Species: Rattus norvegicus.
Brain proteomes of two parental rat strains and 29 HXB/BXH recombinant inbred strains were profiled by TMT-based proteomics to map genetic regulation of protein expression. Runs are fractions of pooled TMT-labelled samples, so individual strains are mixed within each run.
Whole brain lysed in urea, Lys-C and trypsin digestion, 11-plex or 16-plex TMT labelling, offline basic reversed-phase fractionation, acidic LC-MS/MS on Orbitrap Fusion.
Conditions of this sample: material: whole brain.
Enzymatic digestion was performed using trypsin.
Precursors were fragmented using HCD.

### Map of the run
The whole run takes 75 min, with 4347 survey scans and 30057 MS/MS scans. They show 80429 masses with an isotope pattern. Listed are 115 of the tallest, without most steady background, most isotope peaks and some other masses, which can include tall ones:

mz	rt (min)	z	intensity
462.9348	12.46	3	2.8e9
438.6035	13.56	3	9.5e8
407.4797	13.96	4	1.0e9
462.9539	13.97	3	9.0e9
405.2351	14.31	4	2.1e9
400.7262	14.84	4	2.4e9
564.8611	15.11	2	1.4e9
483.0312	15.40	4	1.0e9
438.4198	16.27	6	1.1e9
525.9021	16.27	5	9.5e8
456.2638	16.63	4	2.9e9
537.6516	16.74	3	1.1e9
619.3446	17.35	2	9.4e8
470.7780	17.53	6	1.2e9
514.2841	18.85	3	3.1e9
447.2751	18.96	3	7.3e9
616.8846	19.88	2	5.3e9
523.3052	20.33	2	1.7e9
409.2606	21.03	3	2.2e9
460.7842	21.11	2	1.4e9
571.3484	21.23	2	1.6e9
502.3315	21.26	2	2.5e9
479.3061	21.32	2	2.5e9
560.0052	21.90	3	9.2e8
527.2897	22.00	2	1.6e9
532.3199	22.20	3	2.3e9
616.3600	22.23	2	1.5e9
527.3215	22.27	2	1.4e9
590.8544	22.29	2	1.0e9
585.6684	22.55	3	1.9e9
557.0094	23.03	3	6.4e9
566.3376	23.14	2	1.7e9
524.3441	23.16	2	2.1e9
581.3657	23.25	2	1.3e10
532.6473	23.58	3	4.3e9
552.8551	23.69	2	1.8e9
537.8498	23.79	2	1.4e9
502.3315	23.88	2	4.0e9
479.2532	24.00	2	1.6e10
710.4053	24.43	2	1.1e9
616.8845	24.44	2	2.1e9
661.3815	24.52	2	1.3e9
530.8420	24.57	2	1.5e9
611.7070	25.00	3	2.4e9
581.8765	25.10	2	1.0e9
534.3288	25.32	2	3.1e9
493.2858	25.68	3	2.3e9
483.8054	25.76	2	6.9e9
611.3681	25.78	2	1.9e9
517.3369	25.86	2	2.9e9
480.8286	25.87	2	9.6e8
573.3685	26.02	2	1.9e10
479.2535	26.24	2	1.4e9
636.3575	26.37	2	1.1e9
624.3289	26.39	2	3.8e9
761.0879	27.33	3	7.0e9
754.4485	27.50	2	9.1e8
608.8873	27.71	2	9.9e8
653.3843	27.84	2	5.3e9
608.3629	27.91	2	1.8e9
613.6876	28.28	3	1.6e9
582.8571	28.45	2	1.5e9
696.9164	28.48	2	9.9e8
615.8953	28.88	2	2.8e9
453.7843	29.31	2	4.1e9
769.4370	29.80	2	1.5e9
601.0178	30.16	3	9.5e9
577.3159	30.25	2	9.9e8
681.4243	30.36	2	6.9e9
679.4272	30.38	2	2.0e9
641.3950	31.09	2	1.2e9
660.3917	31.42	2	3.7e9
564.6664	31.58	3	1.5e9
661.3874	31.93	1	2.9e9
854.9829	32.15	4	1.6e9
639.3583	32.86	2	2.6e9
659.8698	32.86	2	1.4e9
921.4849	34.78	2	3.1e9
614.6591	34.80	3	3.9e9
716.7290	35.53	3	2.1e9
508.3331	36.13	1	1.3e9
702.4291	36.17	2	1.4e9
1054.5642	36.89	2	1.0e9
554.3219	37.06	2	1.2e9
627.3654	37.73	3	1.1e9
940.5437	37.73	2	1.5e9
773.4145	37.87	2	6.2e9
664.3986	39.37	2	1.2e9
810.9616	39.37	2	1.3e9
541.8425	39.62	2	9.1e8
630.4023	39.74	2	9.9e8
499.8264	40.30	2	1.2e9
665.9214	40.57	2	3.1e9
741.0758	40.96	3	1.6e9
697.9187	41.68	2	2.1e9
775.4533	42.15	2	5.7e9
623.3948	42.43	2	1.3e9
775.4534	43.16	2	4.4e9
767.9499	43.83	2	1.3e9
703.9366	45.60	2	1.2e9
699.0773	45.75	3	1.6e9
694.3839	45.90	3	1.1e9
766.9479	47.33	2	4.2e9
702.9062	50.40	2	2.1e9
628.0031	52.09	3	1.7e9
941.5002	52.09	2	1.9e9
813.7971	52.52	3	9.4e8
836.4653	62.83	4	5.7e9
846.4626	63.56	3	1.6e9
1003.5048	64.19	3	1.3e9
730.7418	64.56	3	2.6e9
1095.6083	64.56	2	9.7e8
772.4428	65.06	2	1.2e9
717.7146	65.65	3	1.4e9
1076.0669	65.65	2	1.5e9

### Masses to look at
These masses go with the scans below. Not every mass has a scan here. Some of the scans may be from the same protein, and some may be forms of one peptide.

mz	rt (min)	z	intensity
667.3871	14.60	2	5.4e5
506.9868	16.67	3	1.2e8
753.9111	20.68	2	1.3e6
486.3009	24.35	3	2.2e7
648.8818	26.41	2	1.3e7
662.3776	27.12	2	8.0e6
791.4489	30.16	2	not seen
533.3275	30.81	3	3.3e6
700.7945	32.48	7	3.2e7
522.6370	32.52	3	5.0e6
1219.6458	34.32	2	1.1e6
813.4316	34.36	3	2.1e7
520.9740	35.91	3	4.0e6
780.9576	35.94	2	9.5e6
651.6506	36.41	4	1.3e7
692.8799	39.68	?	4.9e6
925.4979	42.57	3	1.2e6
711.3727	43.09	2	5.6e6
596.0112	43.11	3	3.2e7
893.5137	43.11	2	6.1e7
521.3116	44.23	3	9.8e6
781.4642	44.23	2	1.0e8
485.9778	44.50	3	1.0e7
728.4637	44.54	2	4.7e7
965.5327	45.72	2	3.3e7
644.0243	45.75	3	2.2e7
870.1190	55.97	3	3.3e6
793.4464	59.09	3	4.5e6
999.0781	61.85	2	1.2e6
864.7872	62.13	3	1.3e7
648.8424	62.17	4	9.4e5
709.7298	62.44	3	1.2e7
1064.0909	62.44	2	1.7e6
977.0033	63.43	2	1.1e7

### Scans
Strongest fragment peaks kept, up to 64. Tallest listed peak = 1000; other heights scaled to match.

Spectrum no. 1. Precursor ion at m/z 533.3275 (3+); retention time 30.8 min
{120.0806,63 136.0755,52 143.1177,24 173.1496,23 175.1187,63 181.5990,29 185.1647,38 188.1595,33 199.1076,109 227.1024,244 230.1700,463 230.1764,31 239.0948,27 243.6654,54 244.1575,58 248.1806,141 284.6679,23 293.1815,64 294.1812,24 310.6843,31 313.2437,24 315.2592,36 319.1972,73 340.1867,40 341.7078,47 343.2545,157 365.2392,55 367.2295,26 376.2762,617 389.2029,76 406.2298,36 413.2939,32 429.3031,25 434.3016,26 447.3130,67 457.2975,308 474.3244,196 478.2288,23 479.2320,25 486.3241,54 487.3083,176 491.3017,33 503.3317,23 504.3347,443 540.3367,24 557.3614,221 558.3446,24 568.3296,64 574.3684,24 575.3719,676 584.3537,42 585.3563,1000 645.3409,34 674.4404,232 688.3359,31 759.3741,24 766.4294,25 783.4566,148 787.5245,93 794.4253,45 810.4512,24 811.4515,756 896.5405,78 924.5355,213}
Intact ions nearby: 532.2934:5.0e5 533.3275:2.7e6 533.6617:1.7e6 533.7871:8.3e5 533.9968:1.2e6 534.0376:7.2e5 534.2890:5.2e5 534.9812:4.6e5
Annotation: 199.11 is internal-PE-CO | 227.10 is internal-PE | 230.17 is cleaved tag | 244.16 is y_2-NH3 2+ | 315.26 is a_1 | 340.19 is internal-PEL | 343.25 is b_1 | 376.28 is y_1 | 429.30 is a_2 | 457.30 is b_2 | 486.32 is y_2-H2O | 487.31 is y_2-NH3 | 504.33 is y_2 | 557.36 is a_3 | 558.34 is y_3-NH3 | 568.33 is b_3-NH3 | 575.37 is y_3 | 585.36 is b_3 | 674.44 is y_4 | 783.46 is a_5 | 787.52 is y_5 | 794.43 is b_5-NH3 | 811.45 is b_5 | 896.54 is a_6 | 924.54 is b_6
Peptide matches:
  [TMT6plex]-LNQPELVAQK[TMT6plex] (prob. 0.99)
Source protein: GA binding protein transcription factor subunit alpha (Gabpa, D4ACQ9)

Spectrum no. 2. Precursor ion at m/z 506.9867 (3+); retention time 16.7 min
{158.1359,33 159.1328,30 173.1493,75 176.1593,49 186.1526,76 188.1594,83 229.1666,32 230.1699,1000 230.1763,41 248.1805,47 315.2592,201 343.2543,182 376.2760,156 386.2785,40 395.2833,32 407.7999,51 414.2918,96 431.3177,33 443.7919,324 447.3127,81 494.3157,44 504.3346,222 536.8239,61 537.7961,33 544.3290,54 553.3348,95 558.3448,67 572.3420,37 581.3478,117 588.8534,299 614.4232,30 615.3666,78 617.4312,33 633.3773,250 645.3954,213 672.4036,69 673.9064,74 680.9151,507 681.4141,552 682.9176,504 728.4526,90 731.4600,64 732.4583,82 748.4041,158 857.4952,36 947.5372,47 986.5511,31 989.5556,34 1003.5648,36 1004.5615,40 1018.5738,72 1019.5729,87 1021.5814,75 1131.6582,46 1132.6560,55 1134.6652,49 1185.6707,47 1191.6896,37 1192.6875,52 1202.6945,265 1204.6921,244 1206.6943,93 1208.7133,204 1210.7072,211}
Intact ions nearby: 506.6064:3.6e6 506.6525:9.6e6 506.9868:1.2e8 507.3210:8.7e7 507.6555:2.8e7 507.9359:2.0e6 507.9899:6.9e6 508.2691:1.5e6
Annotation: 230.17 is cleaved tag | 376.28 is y_1 | 386.28 is b_3 2+ | 414.29 is b_2 | 443.79 is b_4 2+ | 447.31 is y_2 | 536.82 is b_6 2+ | 544.33 is y_3-H2O | 553.33 is y_6 2+ | 572.34 is b_7 2+ | 615.37 is y_4-H2O | 633.38 is y_4 | 748.40 is y_5
Peptide matches:
  [TMT6plex]-ALK[TMT6plex]DADAK[TMT6plex] (prob. 0.65)
  [TMT6plex]-LAK[TMT6plex]DADAK[TMT6plex] (prob. 0.10)
Source protein: Type II keratin Kb9, isoform CRA_a (Krt76, A6KCR6), a common contaminant, if the peptide is right

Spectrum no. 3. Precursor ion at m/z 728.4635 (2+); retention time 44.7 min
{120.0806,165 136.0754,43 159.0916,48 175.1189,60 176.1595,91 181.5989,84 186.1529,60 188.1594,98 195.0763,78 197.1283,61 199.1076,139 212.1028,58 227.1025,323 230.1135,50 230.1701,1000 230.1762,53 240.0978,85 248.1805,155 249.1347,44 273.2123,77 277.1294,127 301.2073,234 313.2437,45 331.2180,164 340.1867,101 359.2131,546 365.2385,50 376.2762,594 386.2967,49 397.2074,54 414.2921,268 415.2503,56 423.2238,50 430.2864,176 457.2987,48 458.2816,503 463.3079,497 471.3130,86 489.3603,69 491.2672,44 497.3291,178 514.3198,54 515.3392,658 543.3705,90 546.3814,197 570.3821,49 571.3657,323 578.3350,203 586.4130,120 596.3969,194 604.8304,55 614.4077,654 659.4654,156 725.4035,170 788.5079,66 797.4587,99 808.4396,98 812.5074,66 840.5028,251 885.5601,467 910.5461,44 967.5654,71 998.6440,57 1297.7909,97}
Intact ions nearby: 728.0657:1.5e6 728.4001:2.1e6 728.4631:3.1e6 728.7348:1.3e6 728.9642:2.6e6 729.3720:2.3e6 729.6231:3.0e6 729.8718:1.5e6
Annotation: 230.17 is cleaved tag | 331.22 is a_1 | 340.19 is internal-LPE | 359.21 is b_1 | 376.28 is y_1 | 397.21 is internal-PELG | 430.29 is a_2 | 458.28 is b_2 | 489.36 is y_2 | 543.37 is a_3 | 546.38 is y_3 | 571.37 is b_3 | 659.47 is y_4 | 788.51 is y_5 | 797.46 is b_5 | 885.56 is y_6 | 910.55 is b_6 | 967.57 is b_7 | 998.64 is y_7
Peptide matches:
  [TMT6plex]-EVLPELGIK[TMT6plex] (prob. 0.99)
Source protein: Serine protease inhibitor A3L (Serpina3l, P05544) (or a close relative)
Likely co-fragmented peptide: [TMT6plex]-ALTVPELTQQM[Oxidation]FDSK[TMT6plex], charge 3, m/z 728.07; its peaks: 414.29 is b_2 | 463.31 is y_2 | 515.34 is b_3 | 578.34 is y_3 | 614.41 is b_4 | 725.40 is y_4 | 840.50 is b_6

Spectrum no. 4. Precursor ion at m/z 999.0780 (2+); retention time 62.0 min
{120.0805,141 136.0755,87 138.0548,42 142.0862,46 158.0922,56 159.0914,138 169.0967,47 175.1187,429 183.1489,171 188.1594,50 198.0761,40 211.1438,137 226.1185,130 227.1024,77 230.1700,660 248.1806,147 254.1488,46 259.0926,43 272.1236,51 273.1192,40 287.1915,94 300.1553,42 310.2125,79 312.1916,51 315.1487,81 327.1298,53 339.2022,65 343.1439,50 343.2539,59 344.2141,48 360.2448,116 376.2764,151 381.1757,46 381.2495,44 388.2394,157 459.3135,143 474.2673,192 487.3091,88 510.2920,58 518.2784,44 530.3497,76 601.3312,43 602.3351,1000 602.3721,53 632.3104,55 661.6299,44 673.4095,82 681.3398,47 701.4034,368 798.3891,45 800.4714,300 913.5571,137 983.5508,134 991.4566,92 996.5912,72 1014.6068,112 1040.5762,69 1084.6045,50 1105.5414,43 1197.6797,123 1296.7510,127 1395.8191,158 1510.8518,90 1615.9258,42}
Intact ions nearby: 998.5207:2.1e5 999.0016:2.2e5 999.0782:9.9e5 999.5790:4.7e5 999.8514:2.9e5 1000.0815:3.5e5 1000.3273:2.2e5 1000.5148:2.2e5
Annotation: 158.09 is y_1-NH3 | 175.12 is y_1 | 183.15 is internal-PL-CO | 211.14 is internal-PL | 230.17 is cleaved tag | 272.12 is internal-AEA | 273.12 is y_2-NH3 | 287.19 is b_1 | 300.16 is internal-VAE | 310.21 is internal-PLV | 312.19 is internal-LTP | 360.24 is a_2 | 381.25 is internal-PLVA | 388.24 is b_2 | 459.31 is a_3 | 474.27 is y_4 | 487.31 is b_3 | 510.29 is internal-PLVAE | 602.34 is b_4 | 673.41 is a_5 | 701.40 is b_5 | 800.47 is b_6 | 913.56 is b_7 | 983.55 is y_9 | 996.59 is b_8-H2O | 1014.61 is b_8 | 1084.60 is y_10 | 1197.68 is y_11 | 1296.75 is y_12 | 1395.82 is y_13 | 1510.85 is y_14
Peptide matches:
  [TMT6plex]-GTVDVVLTPLVAEALDR (prob. 0.99)
Source protein: Bridge-like lipid transfer protein family member 1 (Bltp1, F1LVK0)

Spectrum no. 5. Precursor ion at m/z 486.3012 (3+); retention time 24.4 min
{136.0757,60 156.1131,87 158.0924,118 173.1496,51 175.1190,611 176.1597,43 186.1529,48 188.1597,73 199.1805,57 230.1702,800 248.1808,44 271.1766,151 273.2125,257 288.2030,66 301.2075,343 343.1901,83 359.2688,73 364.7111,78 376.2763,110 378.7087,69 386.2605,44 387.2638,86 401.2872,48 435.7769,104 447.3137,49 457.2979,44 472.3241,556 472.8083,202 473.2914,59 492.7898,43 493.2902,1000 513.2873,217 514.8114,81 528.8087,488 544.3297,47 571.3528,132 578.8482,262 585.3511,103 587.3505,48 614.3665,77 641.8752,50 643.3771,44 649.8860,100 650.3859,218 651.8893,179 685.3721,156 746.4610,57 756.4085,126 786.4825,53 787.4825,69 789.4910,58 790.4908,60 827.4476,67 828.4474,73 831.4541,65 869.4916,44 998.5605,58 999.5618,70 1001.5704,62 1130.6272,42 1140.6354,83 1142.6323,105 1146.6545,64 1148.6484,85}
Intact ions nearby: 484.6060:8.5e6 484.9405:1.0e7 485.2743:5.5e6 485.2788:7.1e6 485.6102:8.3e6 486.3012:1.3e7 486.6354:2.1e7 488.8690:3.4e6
Annotation: 158.09 is y_1-NH3 | 175.12 is y_1 | 230.17 is cleaved tag | 271.18 is y_2-NH3 | 273.21 is a_1 | 288.20 is y_2 | 301.21 is b_1 | 401.29 is y_3 | 435.78 is b_4 2+ | 472.32 is y_4 | 472.81 is y_6 2+ | 473.29 is internal-DK[TMT6plex] | 493.29 is b_5 2+ | 513.29 is b_3 | 528.81 is b_6 2+ | 544.33 is internal-K[TMT6plex]DA | 578.85 is y_8 2+ | 585.35 is b_7 2+ | 587.35 is y_5 | 685.37 is internal-PDK[TMT6plex]D | 756.41 is internal-PDK[TMT6plex]DA | 869.49 is internal-PDK[TMT6plex]DAI
Peptide matches:
  [TMT6plex]-APDK[TMT6plex]DAILR (prob. 0.99)
Source protein: Ubiquitin-associated domain-containing protein 1 (Ubac1, Q5XIR9)

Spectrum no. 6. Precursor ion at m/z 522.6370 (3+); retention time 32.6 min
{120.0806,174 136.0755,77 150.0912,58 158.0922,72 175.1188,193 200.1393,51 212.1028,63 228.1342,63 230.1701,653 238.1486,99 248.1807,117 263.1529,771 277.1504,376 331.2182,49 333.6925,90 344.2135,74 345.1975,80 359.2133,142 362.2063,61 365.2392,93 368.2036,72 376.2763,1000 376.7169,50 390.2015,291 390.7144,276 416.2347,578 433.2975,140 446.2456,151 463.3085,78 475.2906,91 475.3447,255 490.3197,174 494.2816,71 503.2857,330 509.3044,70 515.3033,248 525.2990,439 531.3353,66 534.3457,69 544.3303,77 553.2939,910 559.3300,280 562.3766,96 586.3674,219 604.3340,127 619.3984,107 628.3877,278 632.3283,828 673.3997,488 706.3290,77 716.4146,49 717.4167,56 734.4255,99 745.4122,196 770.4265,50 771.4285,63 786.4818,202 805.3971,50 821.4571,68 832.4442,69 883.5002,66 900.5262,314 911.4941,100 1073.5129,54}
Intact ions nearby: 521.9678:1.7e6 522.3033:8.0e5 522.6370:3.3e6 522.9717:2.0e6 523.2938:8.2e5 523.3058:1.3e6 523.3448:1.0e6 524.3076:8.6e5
Annotation: 158.09 is y_1-NH3 | 175.12 is y_1 | 230.17 is cleaved tag | 277.15 is b_3 2+ | 331.22 is a_1 | 333.69 is b_4 2+ | 359.21 is b_1 | 390.71 is b_5 2+ | 416.23 is b_2 | 525.30 is a_3 | 553.29 is b_3 | 586.37 is y_5 | 673.40 is y_6 | 786.48 is y_7 | 883.50 is y_8-NH3 | 900.53 is y_8
Peptide matches:
  [TMT6plex]-EGHINLSGLQLR (prob. 0.99)
Source protein: Bridge-like lipid transfer protein family member 1 (Bltp1, F1LVK0)

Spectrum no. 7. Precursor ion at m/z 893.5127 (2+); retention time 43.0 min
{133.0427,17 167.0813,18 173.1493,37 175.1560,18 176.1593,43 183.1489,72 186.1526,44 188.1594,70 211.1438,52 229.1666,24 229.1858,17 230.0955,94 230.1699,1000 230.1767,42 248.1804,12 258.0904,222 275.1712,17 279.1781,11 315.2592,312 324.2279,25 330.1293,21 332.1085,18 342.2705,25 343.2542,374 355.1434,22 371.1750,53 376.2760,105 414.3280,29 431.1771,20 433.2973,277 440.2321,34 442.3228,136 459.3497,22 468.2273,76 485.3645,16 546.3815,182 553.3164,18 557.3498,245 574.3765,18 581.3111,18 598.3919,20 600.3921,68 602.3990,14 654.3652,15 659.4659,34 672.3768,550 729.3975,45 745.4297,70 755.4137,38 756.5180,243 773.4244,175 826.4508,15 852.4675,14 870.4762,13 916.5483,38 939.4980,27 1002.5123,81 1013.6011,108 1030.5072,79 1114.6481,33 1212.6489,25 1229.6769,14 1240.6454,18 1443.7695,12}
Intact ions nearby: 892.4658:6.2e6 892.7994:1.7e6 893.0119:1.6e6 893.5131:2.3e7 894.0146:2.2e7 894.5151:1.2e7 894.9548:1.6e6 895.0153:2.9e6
Annotation: 133.04 is C(cam) immonium | 183.15 is internal-PL-CO | 211.14 is internal-PL | 230.10 is internal-PC[Carbamidomethyl]-CO | 230.17 is cleaved tag | 258.09 is internal-PC[Carbamidomethyl] | 315.26 is a_1 | 324.23 is internal-PLL | 330.13 is internal-VDD | 332.11 is internal-DDT | 343.25 is b_1 | 355.14 is internal-PC[Carbamidomethyl]P | 371.18 is internal-C[Carbamidomethyl]PL | 376.28 is y_1 | 414.33 is a_2 | 431.18 is internal-VDDT | 433.30 is y_2 | 442.32 is b_2 | 468.23 is internal-PC[Carbamidomethyl]PL | 546.38 is y_3 | 557.35 is b_3 | 581.31 is internal-PC[Carbamidomethyl]PLL | 654.37 is b_4-H2O | 659.47 is y_4 | 672.38 is b_4 | 745.43 is a_5 | 755.41 is b_5-H2O | 756.52 is y_5 | 773.42 is b_5 | 852.47 is b_6-H2O | 870.48 is b_6 | 916.55 is y_6 | 1002.51 is a_7 | 1013.60 is y_7 | 1030.51 is b_7 | 1114.65 is y_8 | 1212.65 is y_9-NH3 | 1229.68 is y_9 | 1240.65 is b_9 | 1443.77 is y_11
Peptide matches:
  [TMT6plex]-IVDDTPC[Carbamidomethyl]PLLGK[TMT6plex] (prob. 0.99)
Source protein: Choline transporter-like protein 2 (Slc44a2, B4F795)

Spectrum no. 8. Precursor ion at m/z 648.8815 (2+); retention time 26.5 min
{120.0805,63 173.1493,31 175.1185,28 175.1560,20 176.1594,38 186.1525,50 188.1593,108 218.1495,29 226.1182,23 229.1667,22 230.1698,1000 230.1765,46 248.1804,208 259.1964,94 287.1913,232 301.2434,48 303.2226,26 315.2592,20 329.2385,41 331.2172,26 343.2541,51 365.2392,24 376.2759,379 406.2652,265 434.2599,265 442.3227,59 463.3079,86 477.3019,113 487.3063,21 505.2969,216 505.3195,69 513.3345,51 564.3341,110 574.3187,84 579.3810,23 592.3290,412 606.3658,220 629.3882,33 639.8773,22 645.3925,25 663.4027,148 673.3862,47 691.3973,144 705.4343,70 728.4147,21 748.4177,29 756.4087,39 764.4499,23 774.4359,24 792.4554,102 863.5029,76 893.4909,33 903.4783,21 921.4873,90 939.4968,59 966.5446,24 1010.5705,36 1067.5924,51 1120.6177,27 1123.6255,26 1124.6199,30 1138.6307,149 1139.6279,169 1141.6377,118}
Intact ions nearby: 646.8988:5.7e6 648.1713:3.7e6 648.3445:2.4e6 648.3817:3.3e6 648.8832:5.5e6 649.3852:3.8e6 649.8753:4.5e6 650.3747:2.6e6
Annotation: 120.08 is F immonium | 230.17 is cleaved tag | 259.20 is a_1 | 287.19 is b_1 | 376.28 is y_1 | 406.27 is a_2 | 434.26 is b_2 | 477.30 is a_3 | 487.31 is y_2-H2O | 505.30 is b_3 | 505.32 is y_2 | 564.33 is a_4 | 574.32 is b_4-H2O | 592.33 is b_4 | 606.37 is y_3 | 639.88 is parent-H2O 2+ | 663.40 is a_5 | 673.39 is b_5-H2O | 691.40 is b_5 | 705.43 is y_4 | 774.44 is b_6-H2O | 863.50 is y_6 | 893.49 is a_7 | 903.48 is b_7-H2O | 921.49 is b_7 | 1010.57 is y_7
Peptide matches:
  [TMT6plex]-GFASVTEK[TMT6plex] (prob. 0.99)
Source protein: Dynein axonemal assembly factor 10 (Dnaaf10, A0ABK0LB32)

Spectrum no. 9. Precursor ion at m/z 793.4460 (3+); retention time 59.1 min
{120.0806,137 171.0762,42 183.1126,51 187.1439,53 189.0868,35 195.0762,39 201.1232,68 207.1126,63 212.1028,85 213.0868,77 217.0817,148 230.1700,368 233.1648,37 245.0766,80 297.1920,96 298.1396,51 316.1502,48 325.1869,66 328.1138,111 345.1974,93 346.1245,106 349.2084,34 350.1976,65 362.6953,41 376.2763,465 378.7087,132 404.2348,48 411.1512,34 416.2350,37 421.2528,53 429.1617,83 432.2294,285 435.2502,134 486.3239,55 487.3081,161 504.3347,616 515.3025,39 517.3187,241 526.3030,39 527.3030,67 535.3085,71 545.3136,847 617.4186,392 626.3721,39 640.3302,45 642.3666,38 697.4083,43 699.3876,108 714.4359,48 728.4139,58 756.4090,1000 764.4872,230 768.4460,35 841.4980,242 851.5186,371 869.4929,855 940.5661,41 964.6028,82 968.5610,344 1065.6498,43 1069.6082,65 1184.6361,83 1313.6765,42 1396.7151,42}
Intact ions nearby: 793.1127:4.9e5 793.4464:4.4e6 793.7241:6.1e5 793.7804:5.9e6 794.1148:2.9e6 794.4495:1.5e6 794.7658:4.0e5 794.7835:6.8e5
Annotation: 120.08 is F immonium | 183.11 is internal-SL-H2O | 189.09 is internal-TD-CO | 201.12 is internal-SL | 212.10 is internal-PGG | 217.08 is internal-TD | 230.17 is cleaved tag | 245.08 is internal-DE | 298.14 is internal-VTD-H2O | 316.15 is internal-VTD | 325.19 is internal-LPGG | 328.11 is internal-TDE-H2O | 345.20 is b_1 | 346.12 is internal-TDE | 376.28 is y_1 | 404.23 is a_2 | 432.23 is b_2 | 486.32 is y_2-H2O | 487.31 is y_2-NH3 | 504.33 is y_2 | 517.32 is a_3 | 527.30 is b_3-H2O | 545.31 is b_3 | 617.42 is y_3 | 642.37 is b_4 | 699.39 is b_5 | 728.41 is a_6 | 756.41 is b_6 | 764.49 is y_4 | 841.50 is a_7 | 851.52 is y_5 | 869.49 is b_7 | 940.57 is a_8 | 964.60 is y_6 | 968.56 is b_8 | 1065.65 is y_7 | 1069.61 is b_9 | 1184.64 is b_10 | 1313.68 is b_11 | 1396.72 is b_12-H2O
Peptide matches:
  [TMT6plex]-DSLPGGIVTDETLSFIQK[TMT6plex] (prob. 0.99)
Source protein: Interleukin-1 receptor accessory protein (Il1rap, F1M9B9)

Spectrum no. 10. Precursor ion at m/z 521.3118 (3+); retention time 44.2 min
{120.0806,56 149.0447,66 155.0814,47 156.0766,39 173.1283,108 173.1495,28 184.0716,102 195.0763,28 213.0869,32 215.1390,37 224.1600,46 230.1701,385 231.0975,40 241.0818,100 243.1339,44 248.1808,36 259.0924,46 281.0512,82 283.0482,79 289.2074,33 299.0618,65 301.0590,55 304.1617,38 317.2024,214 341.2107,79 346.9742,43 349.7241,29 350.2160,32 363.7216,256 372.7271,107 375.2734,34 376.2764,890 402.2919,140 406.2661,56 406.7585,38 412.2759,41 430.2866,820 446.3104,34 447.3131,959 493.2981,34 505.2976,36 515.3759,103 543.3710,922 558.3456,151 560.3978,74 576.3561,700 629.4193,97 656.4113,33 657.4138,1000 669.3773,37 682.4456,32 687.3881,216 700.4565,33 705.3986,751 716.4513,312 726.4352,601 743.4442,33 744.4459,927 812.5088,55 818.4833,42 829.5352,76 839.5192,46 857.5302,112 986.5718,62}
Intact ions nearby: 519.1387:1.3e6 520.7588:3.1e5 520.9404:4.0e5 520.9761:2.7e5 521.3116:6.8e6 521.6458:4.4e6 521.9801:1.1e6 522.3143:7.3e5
Annotation: 215.14 is internal-LE-CO | 224.16 is y_2 2+ | 230.17 is cleaved tag | 231.10 is internal-EE-CO | 241.08 is internal-EE-H2O | 243.13 is internal-LE | 259.09 is internal-EE | 289.21 is a_1 | 317.20 is b_1 | 376.28 is y_1 | 402.29 is a_2 | 412.28 is b_2-H2O | 430.29 is b_2 | 447.31 is y_2 | 515.38 is a_3 | 543.37 is b_3 | 558.35 is y_3-H2O | 576.36 is y_3 | 629.42 is a_4 | 657.41 is b_4 | 687.39 is y_4-H2O | 705.40 is y_4 | 716.45 is a_5 | 726.44 is b_5-H2O | 744.45 is b_5 | 818.48 is y_5 | 829.54 is a_6 | 839.52 is b_6-H2O | 857.53 is b_6 | 986.57 is b_7
Peptide matches:
  [TMT6plex]-SLLNSLEEAK[TMT6plex] (prob. 0.99)
Source protein: Clusterin (Clu, P05371)

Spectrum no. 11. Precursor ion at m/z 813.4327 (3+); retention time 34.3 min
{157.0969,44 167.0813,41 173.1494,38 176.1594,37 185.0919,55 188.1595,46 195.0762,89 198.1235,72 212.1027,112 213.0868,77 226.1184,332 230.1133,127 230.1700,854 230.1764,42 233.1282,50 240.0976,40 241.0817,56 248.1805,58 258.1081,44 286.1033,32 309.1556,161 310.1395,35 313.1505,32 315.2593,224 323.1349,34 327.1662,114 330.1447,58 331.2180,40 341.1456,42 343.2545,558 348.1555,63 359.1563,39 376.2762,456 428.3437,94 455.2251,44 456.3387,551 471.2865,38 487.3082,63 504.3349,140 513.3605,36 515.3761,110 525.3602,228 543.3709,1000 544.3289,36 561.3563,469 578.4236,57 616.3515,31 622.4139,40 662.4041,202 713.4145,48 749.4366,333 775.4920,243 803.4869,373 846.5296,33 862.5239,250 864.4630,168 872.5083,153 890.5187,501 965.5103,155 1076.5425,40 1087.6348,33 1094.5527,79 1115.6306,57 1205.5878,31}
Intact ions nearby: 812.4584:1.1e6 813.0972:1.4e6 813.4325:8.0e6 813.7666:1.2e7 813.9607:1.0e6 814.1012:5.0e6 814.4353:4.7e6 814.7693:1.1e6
Annotation: 157.10 is internal-SP-CO | 167.08 is internal-SP-H2O | 185.09 is internal-SP | 198.12 is internal-PQ-CO | 212.10 is internal-QT-H2O | 226.12 is internal-PQ | 230.11 is internal-QT | 230.17 is cleaved tag | 240.10 is internal-QE-H2O | 258.11 is internal-QE | 309.16 is internal-PQT-H2O | 313.15 is internal-SPQ | 315.26 is a_1 | 327.17 is internal-PQT | 330.14 is internal-SPY-H2O | 341.15 is internal-TQE-H2O | 343.25 is b_1 | 348.16 is internal-SPY | 359.16 is internal-TQE | 376.28 is y_1 | 428.34 is a_2 | 455.23 is internal-PQTQ | 456.34 is b_2 | 487.31 is y_2-NH3 | 504.33 is y_2 | 515.38 is a_3 | 525.36 is b_3-H2O | 543.37 is b_3 | 544.33 is y_3-NH3 | 561.36 is y_3 | 622.41 is b_4-H2O | 662.40 is y_4 | 749.44 is y_5 | 775.49 is a_5 | 803.49 is b_5 | 862.52 is a_6 | 864.46 is y_6 | 872.51 is b_6-H2O | 890.52 is b_6 | 965.51 is y_7 | 1076.54 is y_8-H2O | 1087.63 is a_8 | 1094.55 is y_8 | 1115.63 is b_8 | 1205.59 is y_9-NH3
Peptide matches:
  [TMT6plex]-LLSPYSPQTQETDSTGQK[TMT6plex] (prob. 0.99)
Source protein: Disco-interacting protein 2 homolog B (Dip2b, A0ABK0M0J6)

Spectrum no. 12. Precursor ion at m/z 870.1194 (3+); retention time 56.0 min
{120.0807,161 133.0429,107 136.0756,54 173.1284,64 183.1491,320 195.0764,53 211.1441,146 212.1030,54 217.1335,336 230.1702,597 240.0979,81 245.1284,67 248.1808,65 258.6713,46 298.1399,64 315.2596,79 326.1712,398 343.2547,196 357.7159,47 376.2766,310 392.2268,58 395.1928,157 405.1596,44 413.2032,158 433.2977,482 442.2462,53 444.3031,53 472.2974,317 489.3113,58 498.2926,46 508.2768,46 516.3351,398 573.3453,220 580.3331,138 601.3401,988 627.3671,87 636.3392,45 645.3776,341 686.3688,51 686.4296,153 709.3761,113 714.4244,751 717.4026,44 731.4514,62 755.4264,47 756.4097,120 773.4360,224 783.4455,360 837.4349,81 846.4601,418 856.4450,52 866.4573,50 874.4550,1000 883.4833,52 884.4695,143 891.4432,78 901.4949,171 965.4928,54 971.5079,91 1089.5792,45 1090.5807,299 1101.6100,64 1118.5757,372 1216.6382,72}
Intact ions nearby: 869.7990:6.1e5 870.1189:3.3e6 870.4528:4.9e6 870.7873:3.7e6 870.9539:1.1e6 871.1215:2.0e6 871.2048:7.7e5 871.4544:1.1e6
Annotation: 120.08 is F immonium | 133.04 is C(cam) immonium | 183.15 is internal-PL-CO | 211.14 is internal-PL | 217.13 is internal-PF-CO | 230.17 is cleaved tag | 245.13 is internal-PF | 315.26 is a_1 | 326.17 is internal-PLD | 343.25 is b_1 | 376.28 is y_1 | 405.16 is internal-C[Carbamidomethyl]PF | 413.20 is internal-PLDS | 433.30 is y_2 | 444.30 is a_2 | 472.30 is b_2 | 516.34 is y_3-CH4SO | 573.35 is a_3 | 580.33 is y_3 | 601.34 is b_3 | 645.38 is y_4-CH4SO | 686.43 is a_4 | 709.38 is y_4 | 714.42 is b_4 | 773.44 is y_5-CH4SO | 837.43 is y_5 | 846.46 is a_5 | 856.45 is b_5-H2O | 874.46 is b_5 | 901.49 is y_6-CH4SO | 965.49 is y_6 | 971.51 is b_6 | 1090.58 is a_7 | 1101.61 is y_8-CH4SO | 1118.58 is b_7 | 1216.64 is y_9-CH4SO
Peptide matches:
  [TMT6plex]-LEELC[Carbamidomethyl]PFPLDSLQQEM[Oxidation]GK[TMT6plex] (prob. 0.99)
Source protein: 2-oxoadipate dehydrogenase complex component E1 (Dhtkd1, Q4KLP0)

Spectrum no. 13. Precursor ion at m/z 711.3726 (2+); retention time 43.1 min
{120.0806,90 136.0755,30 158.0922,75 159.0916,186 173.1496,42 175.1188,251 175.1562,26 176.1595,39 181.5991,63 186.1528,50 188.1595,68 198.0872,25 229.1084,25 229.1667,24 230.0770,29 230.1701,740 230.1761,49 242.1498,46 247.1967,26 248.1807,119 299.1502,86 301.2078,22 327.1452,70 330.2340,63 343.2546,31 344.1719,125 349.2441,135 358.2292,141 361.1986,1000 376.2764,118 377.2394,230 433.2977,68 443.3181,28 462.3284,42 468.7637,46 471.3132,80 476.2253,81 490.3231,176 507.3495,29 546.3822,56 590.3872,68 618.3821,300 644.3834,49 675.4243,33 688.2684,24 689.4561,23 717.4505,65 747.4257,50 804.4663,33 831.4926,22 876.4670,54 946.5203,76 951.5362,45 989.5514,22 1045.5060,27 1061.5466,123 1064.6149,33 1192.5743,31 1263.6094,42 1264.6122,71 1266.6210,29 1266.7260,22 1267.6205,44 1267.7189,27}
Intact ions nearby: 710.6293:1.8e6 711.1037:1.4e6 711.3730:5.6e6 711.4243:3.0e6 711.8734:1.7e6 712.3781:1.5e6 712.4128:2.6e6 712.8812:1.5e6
Annotation: 120.08 is F immonium | 158.09 is y_1-NH3 | 159.09 is W immonium | 175.12 is y_1 | 230.08 is internal-ND | 230.17 is cleaved tag | 242.15 is internal-LQ | 344.17 is y_2-NH3 | 349.24 is a_1 | 361.20 is y_2 | 377.24 is b_1 | 462.33 is a_2 | 476.23 is y_3 | 490.32 is b_2 | 590.39 is a_3 | 618.38 is b_3 | 688.27 is y_5-NH3 | 689.46 is a_4 | 717.45 is b_4 | 831.49 is b_5 | 946.52 is b_6 | 1045.51 is y_8 | 1061.55 is b_7
Peptide matches:
  [TMT6plex]-FLQVNDDWR (prob. 0.99)
Source protein: Mannosyltransferase (Alg12, B1WBY3)

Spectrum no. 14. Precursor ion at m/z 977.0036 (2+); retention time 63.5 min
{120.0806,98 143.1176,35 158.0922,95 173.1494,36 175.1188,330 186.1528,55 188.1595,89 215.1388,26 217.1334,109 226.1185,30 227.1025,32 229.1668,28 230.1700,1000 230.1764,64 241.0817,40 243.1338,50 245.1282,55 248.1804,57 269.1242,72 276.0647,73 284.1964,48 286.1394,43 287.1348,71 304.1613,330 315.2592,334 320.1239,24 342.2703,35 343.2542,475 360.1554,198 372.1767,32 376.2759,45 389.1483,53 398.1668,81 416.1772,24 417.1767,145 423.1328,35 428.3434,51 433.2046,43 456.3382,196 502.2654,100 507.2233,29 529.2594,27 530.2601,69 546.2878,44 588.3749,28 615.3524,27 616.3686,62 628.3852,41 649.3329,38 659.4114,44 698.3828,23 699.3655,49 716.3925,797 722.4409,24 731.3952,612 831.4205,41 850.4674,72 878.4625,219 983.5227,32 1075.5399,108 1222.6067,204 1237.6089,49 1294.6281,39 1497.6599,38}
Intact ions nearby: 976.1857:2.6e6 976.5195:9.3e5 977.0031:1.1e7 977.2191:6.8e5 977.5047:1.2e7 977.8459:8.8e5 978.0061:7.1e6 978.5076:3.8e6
Annotation: 120.08 is F immonium | 158.09 is y_1-NH3 | 175.12 is y_1 | 215.14 is internal-LE-CO | 217.13 is internal-FP-CO | 230.17 is cleaved tag | 243.13 is internal-LE | 245.13 is internal-FP | 276.06 is internal-C[Carbamidomethyl]D | 284.20 is internal-GLL | 286.14 is internal-DGL | 287.13 is y_2-NH3 | 304.16 is y_2 | 315.26 is a_1 | 320.12 is internal-FDG | 343.25 is b_1 | 360.16 is internal-DFP | 372.18 is internal-LEE | 389.15 is internal-IC[Carbamidomethyl]D | 416.18 is y_3-NH3 | 417.18 is internal-PFDG | 423.13 is internal-C[Carbamidomethyl]DF | 428.34 is a_2 | 433.20 is y_3 | 456.34 is b_2 | 507.22 is internal-DFPF | 529.26 is y_4-NH3 | 530.26 is internal-PFDGL | 546.29 is y_4 | 588.37 is a_3 | 616.37 is b_3 | 698.38 is y_6-H2O | 699.37 is y_6-NH3 | 716.39 is y_6 | 731.40 is b_4 | 831.42 is y_7 | 850.47 is a_5 | 878.46 is b_5 | 1075.54 is y_9 | 1222.61 is y_10 | 1237.61 is b_8 | 1294.63 is b_9 | 1497.66 is y_12
Peptide matches:
  [TMT6plex]-LIC[Carbamidomethyl]DFPFDGLLEER (prob. 0.99)
Source protein: VPS39 subunit of HOPS complex (Vps39, A0A0G2KA50)

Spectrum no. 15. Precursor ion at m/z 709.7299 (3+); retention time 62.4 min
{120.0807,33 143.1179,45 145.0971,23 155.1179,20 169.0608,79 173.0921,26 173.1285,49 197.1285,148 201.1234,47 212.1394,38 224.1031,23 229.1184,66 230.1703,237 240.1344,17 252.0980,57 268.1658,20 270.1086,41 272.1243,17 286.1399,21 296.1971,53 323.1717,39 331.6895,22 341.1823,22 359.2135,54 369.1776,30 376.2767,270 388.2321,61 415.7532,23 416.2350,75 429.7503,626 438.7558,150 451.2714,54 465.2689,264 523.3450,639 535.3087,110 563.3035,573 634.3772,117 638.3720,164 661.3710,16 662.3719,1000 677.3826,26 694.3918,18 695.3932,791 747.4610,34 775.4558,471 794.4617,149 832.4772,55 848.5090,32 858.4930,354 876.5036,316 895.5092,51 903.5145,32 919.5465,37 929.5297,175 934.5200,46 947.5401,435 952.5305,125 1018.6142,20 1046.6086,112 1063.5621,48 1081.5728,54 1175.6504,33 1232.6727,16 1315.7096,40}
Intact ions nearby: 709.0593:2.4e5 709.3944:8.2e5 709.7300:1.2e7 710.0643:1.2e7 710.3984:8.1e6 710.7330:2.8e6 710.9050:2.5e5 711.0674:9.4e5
Annotation: 120.08 is F immonium | 145.10 is internal-TA-CO | 173.09 is internal-TA | 173.13 is internal-TV-CO | 201.12 is internal-TV | 229.12 is internal-VE | 230.17 is cleaved tag | 272.12 is internal-VGD | 286.14 is internal-VEG | 359.21 is b_1 | 376.28 is y_1 | 416.24 is b_2 | 523.35 is y_2 | 535.31 is a_3 | 563.30 is b_3 | 634.38 is a_4 | 638.37 is y_3 | 662.37 is b_4 | 677.38 is y_4-H2O | 695.39 is y_4 | 747.46 is a_5 | 775.46 is b_5 | 794.46 is y_5 | 848.51 is a_6 | 858.49 is b_6-H2O | 876.50 is b_6 | 895.51 is y_6 | 919.55 is a_7 | 929.53 is b_7-H2O | 934.52 is y_7-H2O | 947.54 is b_7 | 952.53 is y_7 | 1018.61 is a_8 | 1046.61 is b_8 | 1063.56 is y_8-H2O | 1081.57 is y_8 | 1175.65 is b_9 | 1232.67 is b_10 | 1315.71 is b_11-H2O
Peptide matches:
  [TMT6plex]-EGFVLTAVEGTVGDFK[TMT6plex] (prob. 0.99)
Source protein: Nodal modulator 1 (Nomo1, D3ZSA9)

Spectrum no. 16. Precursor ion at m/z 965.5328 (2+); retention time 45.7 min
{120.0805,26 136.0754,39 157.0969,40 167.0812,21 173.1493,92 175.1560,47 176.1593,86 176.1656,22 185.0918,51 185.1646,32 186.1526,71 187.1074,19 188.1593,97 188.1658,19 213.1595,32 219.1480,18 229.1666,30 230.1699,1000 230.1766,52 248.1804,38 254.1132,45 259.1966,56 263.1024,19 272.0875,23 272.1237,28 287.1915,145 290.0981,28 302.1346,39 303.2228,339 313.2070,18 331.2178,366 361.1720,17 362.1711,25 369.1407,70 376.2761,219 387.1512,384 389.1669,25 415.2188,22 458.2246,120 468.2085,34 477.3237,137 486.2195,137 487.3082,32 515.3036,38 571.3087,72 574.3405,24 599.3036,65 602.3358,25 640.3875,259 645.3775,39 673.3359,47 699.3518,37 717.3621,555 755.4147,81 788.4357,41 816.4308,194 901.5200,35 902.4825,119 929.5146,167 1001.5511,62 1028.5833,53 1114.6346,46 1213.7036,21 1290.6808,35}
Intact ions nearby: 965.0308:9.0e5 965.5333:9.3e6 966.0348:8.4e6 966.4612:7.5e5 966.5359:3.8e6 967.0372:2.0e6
Annotation: 120.08 is F immonium | 136.08 is Y immonium | 157.10 is internal-PS-CO | 167.08 is internal-PS-H2O | 185.09 is internal-PS | 185.16 is internal-VL-CO | 213.16 is internal-VL | 230.17 is cleaved tag | 254.11 is internal-PSS-H2O | 263.10 is internal-FD | 272.09 is internal-SSD-H2O | 272.12 is internal-PSS | 290.10 is internal-SSD | 302.13 is internal-SDV | 303.22 is a_1 | 331.22 is b_1 | 362.17 is internal-VFD | 376.28 is y_1 | 387.15 is internal-PSSD | 389.17 is internal-SSDV | 415.22 is internal-SDVL | 477.32 is y_2 | 486.22 is internal-PSSDV | 487.31 is a_3 | 515.30 is b_3 | 574.34 is a_4 | 599.30 is internal-PSSDVL | 602.34 is b_4 | 640.39 is y_3 | 699.35 is b_5-H2O | 717.36 is b_5 | 755.41 is y_4 | 788.44 is a_6 | 816.43 is b_6 | 901.52 is a_7 | 902.48 is y_5 | 929.51 is b_7 | 1001.55 is y_6 | 1028.58 is b_8 | 1114.63 is y_7 | 1213.70 is y_8 | 1290.68 is b_10
Peptide matches:
  [TMT6plex]-TPSSDVLVFDYTK[TMT6plex] (prob. 0.99)
Source protein: Histone-binding protein RBBP7 (Rbbp7, Q71UF4)

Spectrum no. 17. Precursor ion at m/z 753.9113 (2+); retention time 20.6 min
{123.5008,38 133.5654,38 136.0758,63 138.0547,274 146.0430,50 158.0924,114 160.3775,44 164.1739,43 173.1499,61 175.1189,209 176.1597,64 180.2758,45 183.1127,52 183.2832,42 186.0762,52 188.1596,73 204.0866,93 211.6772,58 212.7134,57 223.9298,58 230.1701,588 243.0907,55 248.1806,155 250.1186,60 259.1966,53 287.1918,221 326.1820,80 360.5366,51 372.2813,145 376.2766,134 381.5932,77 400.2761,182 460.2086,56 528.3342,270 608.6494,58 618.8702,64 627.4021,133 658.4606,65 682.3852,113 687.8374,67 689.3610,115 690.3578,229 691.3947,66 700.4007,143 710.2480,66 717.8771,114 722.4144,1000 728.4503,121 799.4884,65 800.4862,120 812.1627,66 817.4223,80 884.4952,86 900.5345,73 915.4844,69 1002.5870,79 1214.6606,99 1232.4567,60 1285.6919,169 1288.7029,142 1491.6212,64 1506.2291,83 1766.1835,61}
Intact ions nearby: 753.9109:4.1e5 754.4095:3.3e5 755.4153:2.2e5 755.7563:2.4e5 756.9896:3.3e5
Annotation: 158.09 is y_1-NH3 | 175.12 is y_1 | 230.17 is cleaved tag | 259.20 is a_1 | 287.19 is b_1 | 372.28 is a_2 | 400.28 is b_2 | 528.33 is b_3 | 627.40 is b_4 | 728.45 is b_5 | 799.49 is b_6 | 900.53 is b_7 | 915.48 is y_9-CH4SO
Peptide matches:
  [TMT6plex]-GIQVTATTPSM[Oxidation]R (prob. 0.99)
Source protein: Bridge-like lipid transfer protein family member 1 (Bltp1, F1LVK0)

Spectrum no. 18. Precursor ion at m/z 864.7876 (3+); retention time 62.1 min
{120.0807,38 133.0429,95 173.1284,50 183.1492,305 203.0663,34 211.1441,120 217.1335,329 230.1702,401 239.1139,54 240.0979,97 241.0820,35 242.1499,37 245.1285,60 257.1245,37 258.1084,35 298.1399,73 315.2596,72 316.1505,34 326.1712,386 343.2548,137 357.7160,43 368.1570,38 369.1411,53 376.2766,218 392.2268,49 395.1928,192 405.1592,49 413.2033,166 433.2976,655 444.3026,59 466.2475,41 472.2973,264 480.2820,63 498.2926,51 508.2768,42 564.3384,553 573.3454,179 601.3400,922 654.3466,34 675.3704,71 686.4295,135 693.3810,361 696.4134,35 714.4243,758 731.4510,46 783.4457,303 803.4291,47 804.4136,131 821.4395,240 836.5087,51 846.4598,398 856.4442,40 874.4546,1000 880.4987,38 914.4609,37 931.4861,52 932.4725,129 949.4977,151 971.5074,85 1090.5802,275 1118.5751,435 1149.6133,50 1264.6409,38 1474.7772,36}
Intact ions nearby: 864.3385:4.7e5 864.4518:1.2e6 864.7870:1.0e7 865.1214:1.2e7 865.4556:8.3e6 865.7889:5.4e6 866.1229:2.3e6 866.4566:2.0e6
Relative to scan 12, the neutral mass is about 16.00 Da lighter. Recurring here: that scan's b_2, b_3, b_4, b_5, b_6, b_7, y_1 and y_2. Shifted by that mass: scan 12's y_3 to 564.34, y_4 to 693.38, y_5 to 821.44, y_6 to 949.50.
Annotation: 120.08 is F immonium | 133.04 is C(cam) immonium | 183.15 is internal-PL-CO | 203.07 is internal-DS | 211.14 is internal-PL | 217.13 is internal-PF-CO | 230.17 is cleaved tag | 240.10 is internal-QE-H2O | 242.15 is internal-LQ | 245.13 is internal-PF | 257.12 is internal-QQ | 258.11 is internal-QE | 298.14 is internal-LDS-H2O | 315.26 is a_1 | 316.15 is internal-LDS | 326.17 is internal-PLD | 343.25 is b_1 | 376.28 is y_1 | 405.16 is internal-C[Carbamidomethyl]PF | 413.20 is internal-PLDS | 433.30 is y_2 | 444.30 is a_2 | 466.25 is y_6-H2O 2+ | 472.30 is b_2 | 564.34 is y_3 | 573.35 is a_3 | 601.34 is b_3 | 654.35 is internal-PLDSLQ | 675.37 is y_4-H2O | 686.43 is a_4 | 693.38 is y_4 | 696.41 is b_4-H2O | 714.42 is b_4 | 803.43 is y_5-H2O | 804.41 is y_5-NH3 | 821.44 is y_5 | 846.46 is a_5 | 856.44 is b_5-H2O | 874.45 is b_5 | 931.49 is y_6-H2O | 932.47 is y_6-NH3 | 949.50 is y_6 | 971.51 is b_6 | 1090.58 is a_7 | 1118.58 is b_7 | 1149.61 is y_8 | 1264.64 is y_9 | 1474.78 is y_11
Peptide matches:
  [TMT6plex]-LEELC[Carbamidomethyl]PFPLDSLQQEMGK[TMT6plex] (prob. 0.99)
Source protein: 2-oxoadipate dehydrogenase complex component E1 (Dhtkd1, Q4KLP0)

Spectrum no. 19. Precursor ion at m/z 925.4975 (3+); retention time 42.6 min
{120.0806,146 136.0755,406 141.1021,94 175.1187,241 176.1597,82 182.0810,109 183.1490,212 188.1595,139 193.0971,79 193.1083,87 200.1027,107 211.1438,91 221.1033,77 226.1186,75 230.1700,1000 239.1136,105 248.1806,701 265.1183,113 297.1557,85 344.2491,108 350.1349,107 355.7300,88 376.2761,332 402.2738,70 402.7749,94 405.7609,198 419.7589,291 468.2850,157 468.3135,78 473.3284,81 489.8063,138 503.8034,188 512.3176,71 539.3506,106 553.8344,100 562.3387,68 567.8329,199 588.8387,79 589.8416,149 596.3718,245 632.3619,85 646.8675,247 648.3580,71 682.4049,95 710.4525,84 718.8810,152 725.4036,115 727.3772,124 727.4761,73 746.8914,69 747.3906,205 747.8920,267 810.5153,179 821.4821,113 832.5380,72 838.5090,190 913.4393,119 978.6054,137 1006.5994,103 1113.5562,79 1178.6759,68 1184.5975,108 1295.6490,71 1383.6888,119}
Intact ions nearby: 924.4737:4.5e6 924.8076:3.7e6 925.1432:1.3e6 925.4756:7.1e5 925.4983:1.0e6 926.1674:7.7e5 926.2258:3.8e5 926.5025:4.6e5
Annotation: 120.08 is F immonium | 136.08 is Y immonium | 175.12 is y_1 | 226.12 is y_3 2+ | 230.17 is cleaved tag | 297.16 is internal-QPA | 350.13 is internal-GEY | 355.73 is b_5 2+ | 419.76 is b_6 2+ | 468.29 is b_7 2+ | 468.31 is b_2-NH3 | 503.80 is b_8 2+ | 539.35 is b_3-NH3 | 567.83 is b_9 2+ | 596.37 is b_4-NH3 | 646.87 is b_11 2+ | 710.45 is b_5 | 727.38 is y_5 | 810.52 is a_6 | 821.48 is b_6-NH3 | 838.51 is b_6 | 913.44 is y_7 | 978.61 is a_8 | 1006.60 is b_8 | 1113.56 is y_9 | 1184.60 is y_10 | 1383.69 is y_12
Peptide matches:
  [TMT6plex]-RVAGPQPAQTGVAQASLGEYLFER (prob. 0.99)
Source protein: Rho family-interacting cell polarization regulator 2 (Ripor2, Q7TP54) (or a close relative)

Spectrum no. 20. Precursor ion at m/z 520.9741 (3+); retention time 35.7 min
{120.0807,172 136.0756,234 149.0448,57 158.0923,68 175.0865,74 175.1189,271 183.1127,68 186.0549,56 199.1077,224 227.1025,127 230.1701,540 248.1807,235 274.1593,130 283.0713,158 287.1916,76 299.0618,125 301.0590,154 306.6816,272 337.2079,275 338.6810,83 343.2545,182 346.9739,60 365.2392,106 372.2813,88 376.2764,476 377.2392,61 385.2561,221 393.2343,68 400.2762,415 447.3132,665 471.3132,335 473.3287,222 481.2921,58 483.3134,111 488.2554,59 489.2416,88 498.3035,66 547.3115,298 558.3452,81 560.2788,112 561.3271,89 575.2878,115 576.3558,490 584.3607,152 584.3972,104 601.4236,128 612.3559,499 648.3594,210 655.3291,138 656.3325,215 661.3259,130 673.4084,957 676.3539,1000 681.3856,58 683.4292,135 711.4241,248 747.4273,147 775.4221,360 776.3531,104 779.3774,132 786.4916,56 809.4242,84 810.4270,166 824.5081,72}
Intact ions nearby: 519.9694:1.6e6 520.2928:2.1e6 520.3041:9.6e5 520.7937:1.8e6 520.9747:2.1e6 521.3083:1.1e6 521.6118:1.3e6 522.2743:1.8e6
Annotation: 199.11 is internal-PE-CO | 227.10 is internal-PE | 230.17 is cleaved tag | 287.19 is b_1 | 337.21 is y_4 2+ | 372.28 is a_2 | 376.28 is y_1 | 400.28 is b_2 | 447.31 is y_2 | 483.31 is b_3-CH4SO | 489.24 is internal-LM[Oxidation]EV | 547.31 is b_3 | 558.35 is y_3-H2O | 576.36 is y_3 | 612.36 is b_4-CH4SO | 648.36 is a_4 | 673.41 is y_4 | 676.35 is b_4 | 711.42 is b_5-CH4SO | 747.43 is a_5 | 775.42 is b_5 | 786.49 is y_5 | 824.51 is b_6-CH4SO
Peptide matches:
  [TMT6plex]-GLM[Oxidation]EVLPEAK[TMT6plex] (prob. 0.99)
Source protein: ADP-ribosylhydrolase ARH1 (Adprh, Q02589)

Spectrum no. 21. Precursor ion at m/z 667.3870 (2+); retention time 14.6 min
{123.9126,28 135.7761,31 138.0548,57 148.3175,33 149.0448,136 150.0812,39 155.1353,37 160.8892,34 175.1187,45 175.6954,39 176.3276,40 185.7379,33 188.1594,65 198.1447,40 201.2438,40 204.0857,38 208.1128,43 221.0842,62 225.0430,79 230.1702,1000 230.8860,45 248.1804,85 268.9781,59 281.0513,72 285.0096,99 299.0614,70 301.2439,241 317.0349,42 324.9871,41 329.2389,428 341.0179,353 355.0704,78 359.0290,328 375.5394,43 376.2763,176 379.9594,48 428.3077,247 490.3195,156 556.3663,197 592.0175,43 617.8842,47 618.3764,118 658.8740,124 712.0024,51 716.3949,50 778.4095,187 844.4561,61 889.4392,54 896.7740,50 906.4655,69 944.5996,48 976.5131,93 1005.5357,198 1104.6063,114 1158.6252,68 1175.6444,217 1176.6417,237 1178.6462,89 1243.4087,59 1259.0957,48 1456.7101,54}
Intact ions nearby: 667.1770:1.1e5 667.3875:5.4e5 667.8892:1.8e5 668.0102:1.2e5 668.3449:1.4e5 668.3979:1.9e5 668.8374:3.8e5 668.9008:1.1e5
Annotation: 230.17 is cleaved tag | 301.24 is a_1 | 329.24 is b_1 | 376.28 is y_1 | 428.31 is b_2 | 490.32 is y_2 | 556.37 is b_3 | 618.38 is y_3 | 658.87 is parent-NH3 2+ | 716.39 is b_4 | 778.41 is y_4 | 844.46 is b_5 | 889.44 is y_5-NH3 | 906.47 is y_5 | 1005.54 is y_6
Peptide matches:
  [TMT6plex]-VVQC[Carbamidomethyl]QNK[TMT6plex] (prob. 0.99)
Source protein: Store-operated calcium entry-associated regulatory factor (Saraf, Q6AYN2)

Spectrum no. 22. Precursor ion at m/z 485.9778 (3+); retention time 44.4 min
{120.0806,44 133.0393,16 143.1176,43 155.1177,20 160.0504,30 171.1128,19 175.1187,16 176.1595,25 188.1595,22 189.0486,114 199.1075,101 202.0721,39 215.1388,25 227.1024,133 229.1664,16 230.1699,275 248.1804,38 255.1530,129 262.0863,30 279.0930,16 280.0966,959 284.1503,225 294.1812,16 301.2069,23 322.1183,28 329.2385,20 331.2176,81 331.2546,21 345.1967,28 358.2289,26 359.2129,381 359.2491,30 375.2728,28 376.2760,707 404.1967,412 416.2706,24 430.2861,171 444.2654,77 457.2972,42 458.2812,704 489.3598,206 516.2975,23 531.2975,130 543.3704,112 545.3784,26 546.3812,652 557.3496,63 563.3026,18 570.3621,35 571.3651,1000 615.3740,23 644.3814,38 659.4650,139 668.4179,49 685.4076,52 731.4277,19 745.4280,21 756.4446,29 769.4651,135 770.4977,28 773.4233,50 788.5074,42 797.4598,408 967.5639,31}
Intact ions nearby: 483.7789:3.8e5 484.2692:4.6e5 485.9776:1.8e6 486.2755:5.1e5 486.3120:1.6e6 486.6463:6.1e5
Same neutral mass as scan 3, at another charge and at about the same time. Recurring here: that scan's b_3, b_5, b_7, y_1, y_2, y_3, y_4 and y_5.
Annotation: 143.12 is internal-LG-CO | 171.11 is internal-LG | 199.11 is internal-PE-CO | 227.10 is internal-PE | 230.17 is cleaved tag | 331.22 is a_1 | 359.21 is b_1 | 359.25 is y_1-NH3 | 376.28 is y_1 | 430.29 is a_2 | 458.28 is b_2 | 489.36 is y_2 | 543.37 is a_3 | 546.38 is y_3 | 571.37 is b_3 | 659.47 is y_4 | 668.42 is b_4 | 769.47 is a_5 | 770.50 is y_5-H2O | 788.51 is y_5 | 797.46 is b_5 | 967.56 is b_7
Peptide matches:
  [TMT6plex]-EVLPELGIK[TMT6plex] (prob. 0.99)
Source protein: Serine protease inhibitor A3L (Serpina3l, P05544) (or a close relative)

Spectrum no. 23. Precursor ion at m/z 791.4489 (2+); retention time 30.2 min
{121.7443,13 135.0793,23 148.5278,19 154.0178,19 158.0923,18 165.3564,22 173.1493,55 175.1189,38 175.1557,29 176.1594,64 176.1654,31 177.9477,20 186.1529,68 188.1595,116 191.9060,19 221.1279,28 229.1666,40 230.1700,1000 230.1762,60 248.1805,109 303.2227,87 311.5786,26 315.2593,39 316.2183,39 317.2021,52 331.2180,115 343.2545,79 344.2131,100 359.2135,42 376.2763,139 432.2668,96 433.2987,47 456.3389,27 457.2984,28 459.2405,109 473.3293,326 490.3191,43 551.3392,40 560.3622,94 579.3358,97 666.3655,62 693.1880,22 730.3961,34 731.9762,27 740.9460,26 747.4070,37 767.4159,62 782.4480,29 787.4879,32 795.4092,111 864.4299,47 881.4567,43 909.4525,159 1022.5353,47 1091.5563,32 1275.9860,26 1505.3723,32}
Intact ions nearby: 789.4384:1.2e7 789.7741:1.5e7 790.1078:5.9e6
Annotation: 230.17 is cleaved tag | 303.22 is a_1 | 331.22 is b_1 | 376.28 is y_1 | 432.27 is b_2 | 473.33 is y_2 | 551.34 is a_3 | 560.36 is y_3 | 579.34 is b_3 | 666.37 is b_4 | 767.42 is a_5 | 782.45 is parent-H2O 2+ | 787.49 is y_5 | 795.41 is b_5 | 881.46 is a_6 | 909.45 is b_6 | 1022.54 is b_7 | 1091.56 is b_8-H2O
Peptide matches:
  [TMT6plex]-TTFSENLSPK[TMT6plex] (prob. 0.99)
Source protein: Bridge-like lipid transfer protein family member 1 (Bltp1, F1LVK0)

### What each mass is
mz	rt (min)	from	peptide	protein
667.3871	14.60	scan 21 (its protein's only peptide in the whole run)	[TMT6plex]-VVQC[Carbamidomethyl]QNK[TMT6plex]	Saraf (rests on one peptide)
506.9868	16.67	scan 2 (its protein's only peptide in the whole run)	[TMT6plex]-ALK[TMT6plex]DADAK[TMT6plex] (uncertain)	Krt76, a contaminant, if the peptide is right (rests on one peptide)
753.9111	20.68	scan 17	[TMT6plex]-GIQVTATTPSM[Oxidation]R	Bltp1
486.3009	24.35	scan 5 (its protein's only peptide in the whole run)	[TMT6plex]-APDK[TMT6plex]DAILR	Ubac1 (rests on one peptide)
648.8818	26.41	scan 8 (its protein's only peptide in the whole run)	[TMT6plex]-GFASVTEK[TMT6plex]	Dnaaf10 (rests on one peptide)
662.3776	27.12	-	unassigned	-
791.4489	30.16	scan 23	[TMT6plex]-TTFSENLSPK[TMT6plex]	Bltp1
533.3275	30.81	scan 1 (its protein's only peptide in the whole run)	[TMT6plex]-LNQPELVAQK[TMT6plex]	Gabpa (rests on one peptide)
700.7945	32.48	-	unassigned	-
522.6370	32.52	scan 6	[TMT6plex]-EGHINLSGLQLR	Bltp1
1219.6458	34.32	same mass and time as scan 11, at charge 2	[TMT6plex]-LLSPYSPQTQETDSTGQK[TMT6plex]	Dip2b
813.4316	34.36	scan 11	[TMT6plex]-LLSPYSPQTQETDSTGQK[TMT6plex]	Dip2b
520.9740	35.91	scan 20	[TMT6plex]-GLM[Oxidation]EVLPEAK[TMT6plex]	Adprh
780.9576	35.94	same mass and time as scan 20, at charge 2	[TMT6plex]-GLM[Oxidation]EVLPEAK[TMT6plex]	Adprh
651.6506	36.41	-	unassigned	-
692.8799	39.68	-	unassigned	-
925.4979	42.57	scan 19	[TMT6plex]-RVAGPQPAQTGVAQASLGEYLFER	Ripor2 (or a close relative)
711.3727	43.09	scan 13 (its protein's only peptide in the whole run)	[TMT6plex]-FLQVNDDWR	Alg12 (rests on one peptide)
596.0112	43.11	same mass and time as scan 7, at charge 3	[TMT6plex]-IVDDTPC[Carbamidomethyl]PLLGK[TMT6plex]	Slc44a2
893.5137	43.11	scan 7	[TMT6plex]-IVDDTPC[Carbamidomethyl]PLLGK[TMT6plex]	Slc44a2
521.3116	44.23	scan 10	[TMT6plex]-SLLNSLEEAK[TMT6plex]	Clu
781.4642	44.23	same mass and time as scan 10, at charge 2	[TMT6plex]-SLLNSLEEAK[TMT6plex]	Clu
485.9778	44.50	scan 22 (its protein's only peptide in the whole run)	[TMT6plex]-EVLPELGIK[TMT6plex]	Serpina3l (or a close relative) (rests on one peptide)
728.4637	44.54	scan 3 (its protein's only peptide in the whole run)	[TMT6plex]-EVLPELGIK[TMT6plex]	Serpina3l (or a close relative) (rests on one peptide)
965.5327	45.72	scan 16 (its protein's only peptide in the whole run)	[TMT6plex]-TPSSDVLVFDYTK[TMT6plex]	Rbbp7 (rests on one peptide)
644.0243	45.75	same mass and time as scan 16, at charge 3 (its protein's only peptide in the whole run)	[TMT6plex]-TPSSDVLVFDYTK[TMT6plex]	Rbbp7 (rests on one peptide)
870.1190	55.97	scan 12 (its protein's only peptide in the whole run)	[TMT6plex]-LEELC[Carbamidomethyl]PFPLDSLQQEM[Oxidation]GK[TMT6plex]	Dhtkd1 (rests on one peptide)
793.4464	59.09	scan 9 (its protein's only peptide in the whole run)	[TMT6plex]-DSLPGGIVTDETLSFIQK[TMT6plex]	Il1rap (rests on one peptide)
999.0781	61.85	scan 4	[TMT6plex]-GTVDVVLTPLVAEALDR	Bltp1
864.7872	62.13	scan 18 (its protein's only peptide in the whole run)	[TMT6plex]-LEELC[Carbamidomethyl]PFPLDSLQQEMGK[TMT6plex]	Dhtkd1 (rests on one peptide)
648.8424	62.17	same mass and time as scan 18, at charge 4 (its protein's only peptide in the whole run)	[TMT6plex]-LEELC[Carbamidomethyl]PFPLDSLQQEMGK[TMT6plex]	Dhtkd1 (rests on one peptide)
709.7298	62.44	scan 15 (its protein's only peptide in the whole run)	[TMT6plex]-EGFVLTAVEGTVGDFK[TMT6plex]	Nomo1 (rests on one peptide)
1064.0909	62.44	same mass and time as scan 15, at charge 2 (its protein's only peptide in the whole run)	[TMT6plex]-EGFVLTAVEGTVGDFK[TMT6plex]	Nomo1 (rests on one peptide)
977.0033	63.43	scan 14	[TMT6plex]-LIC[Carbamidomethyl]DFPFDGLLEER	Vps39

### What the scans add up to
- Scans 4, 6, 17 and 23: 4 peptides of Bridge-like lipid transfer protein family member 1 (Bltp1, F1LVK0). These scans cover residues 882-893, 1623-1639, 1674-1683 and 3146-3157 of its 5042 residues.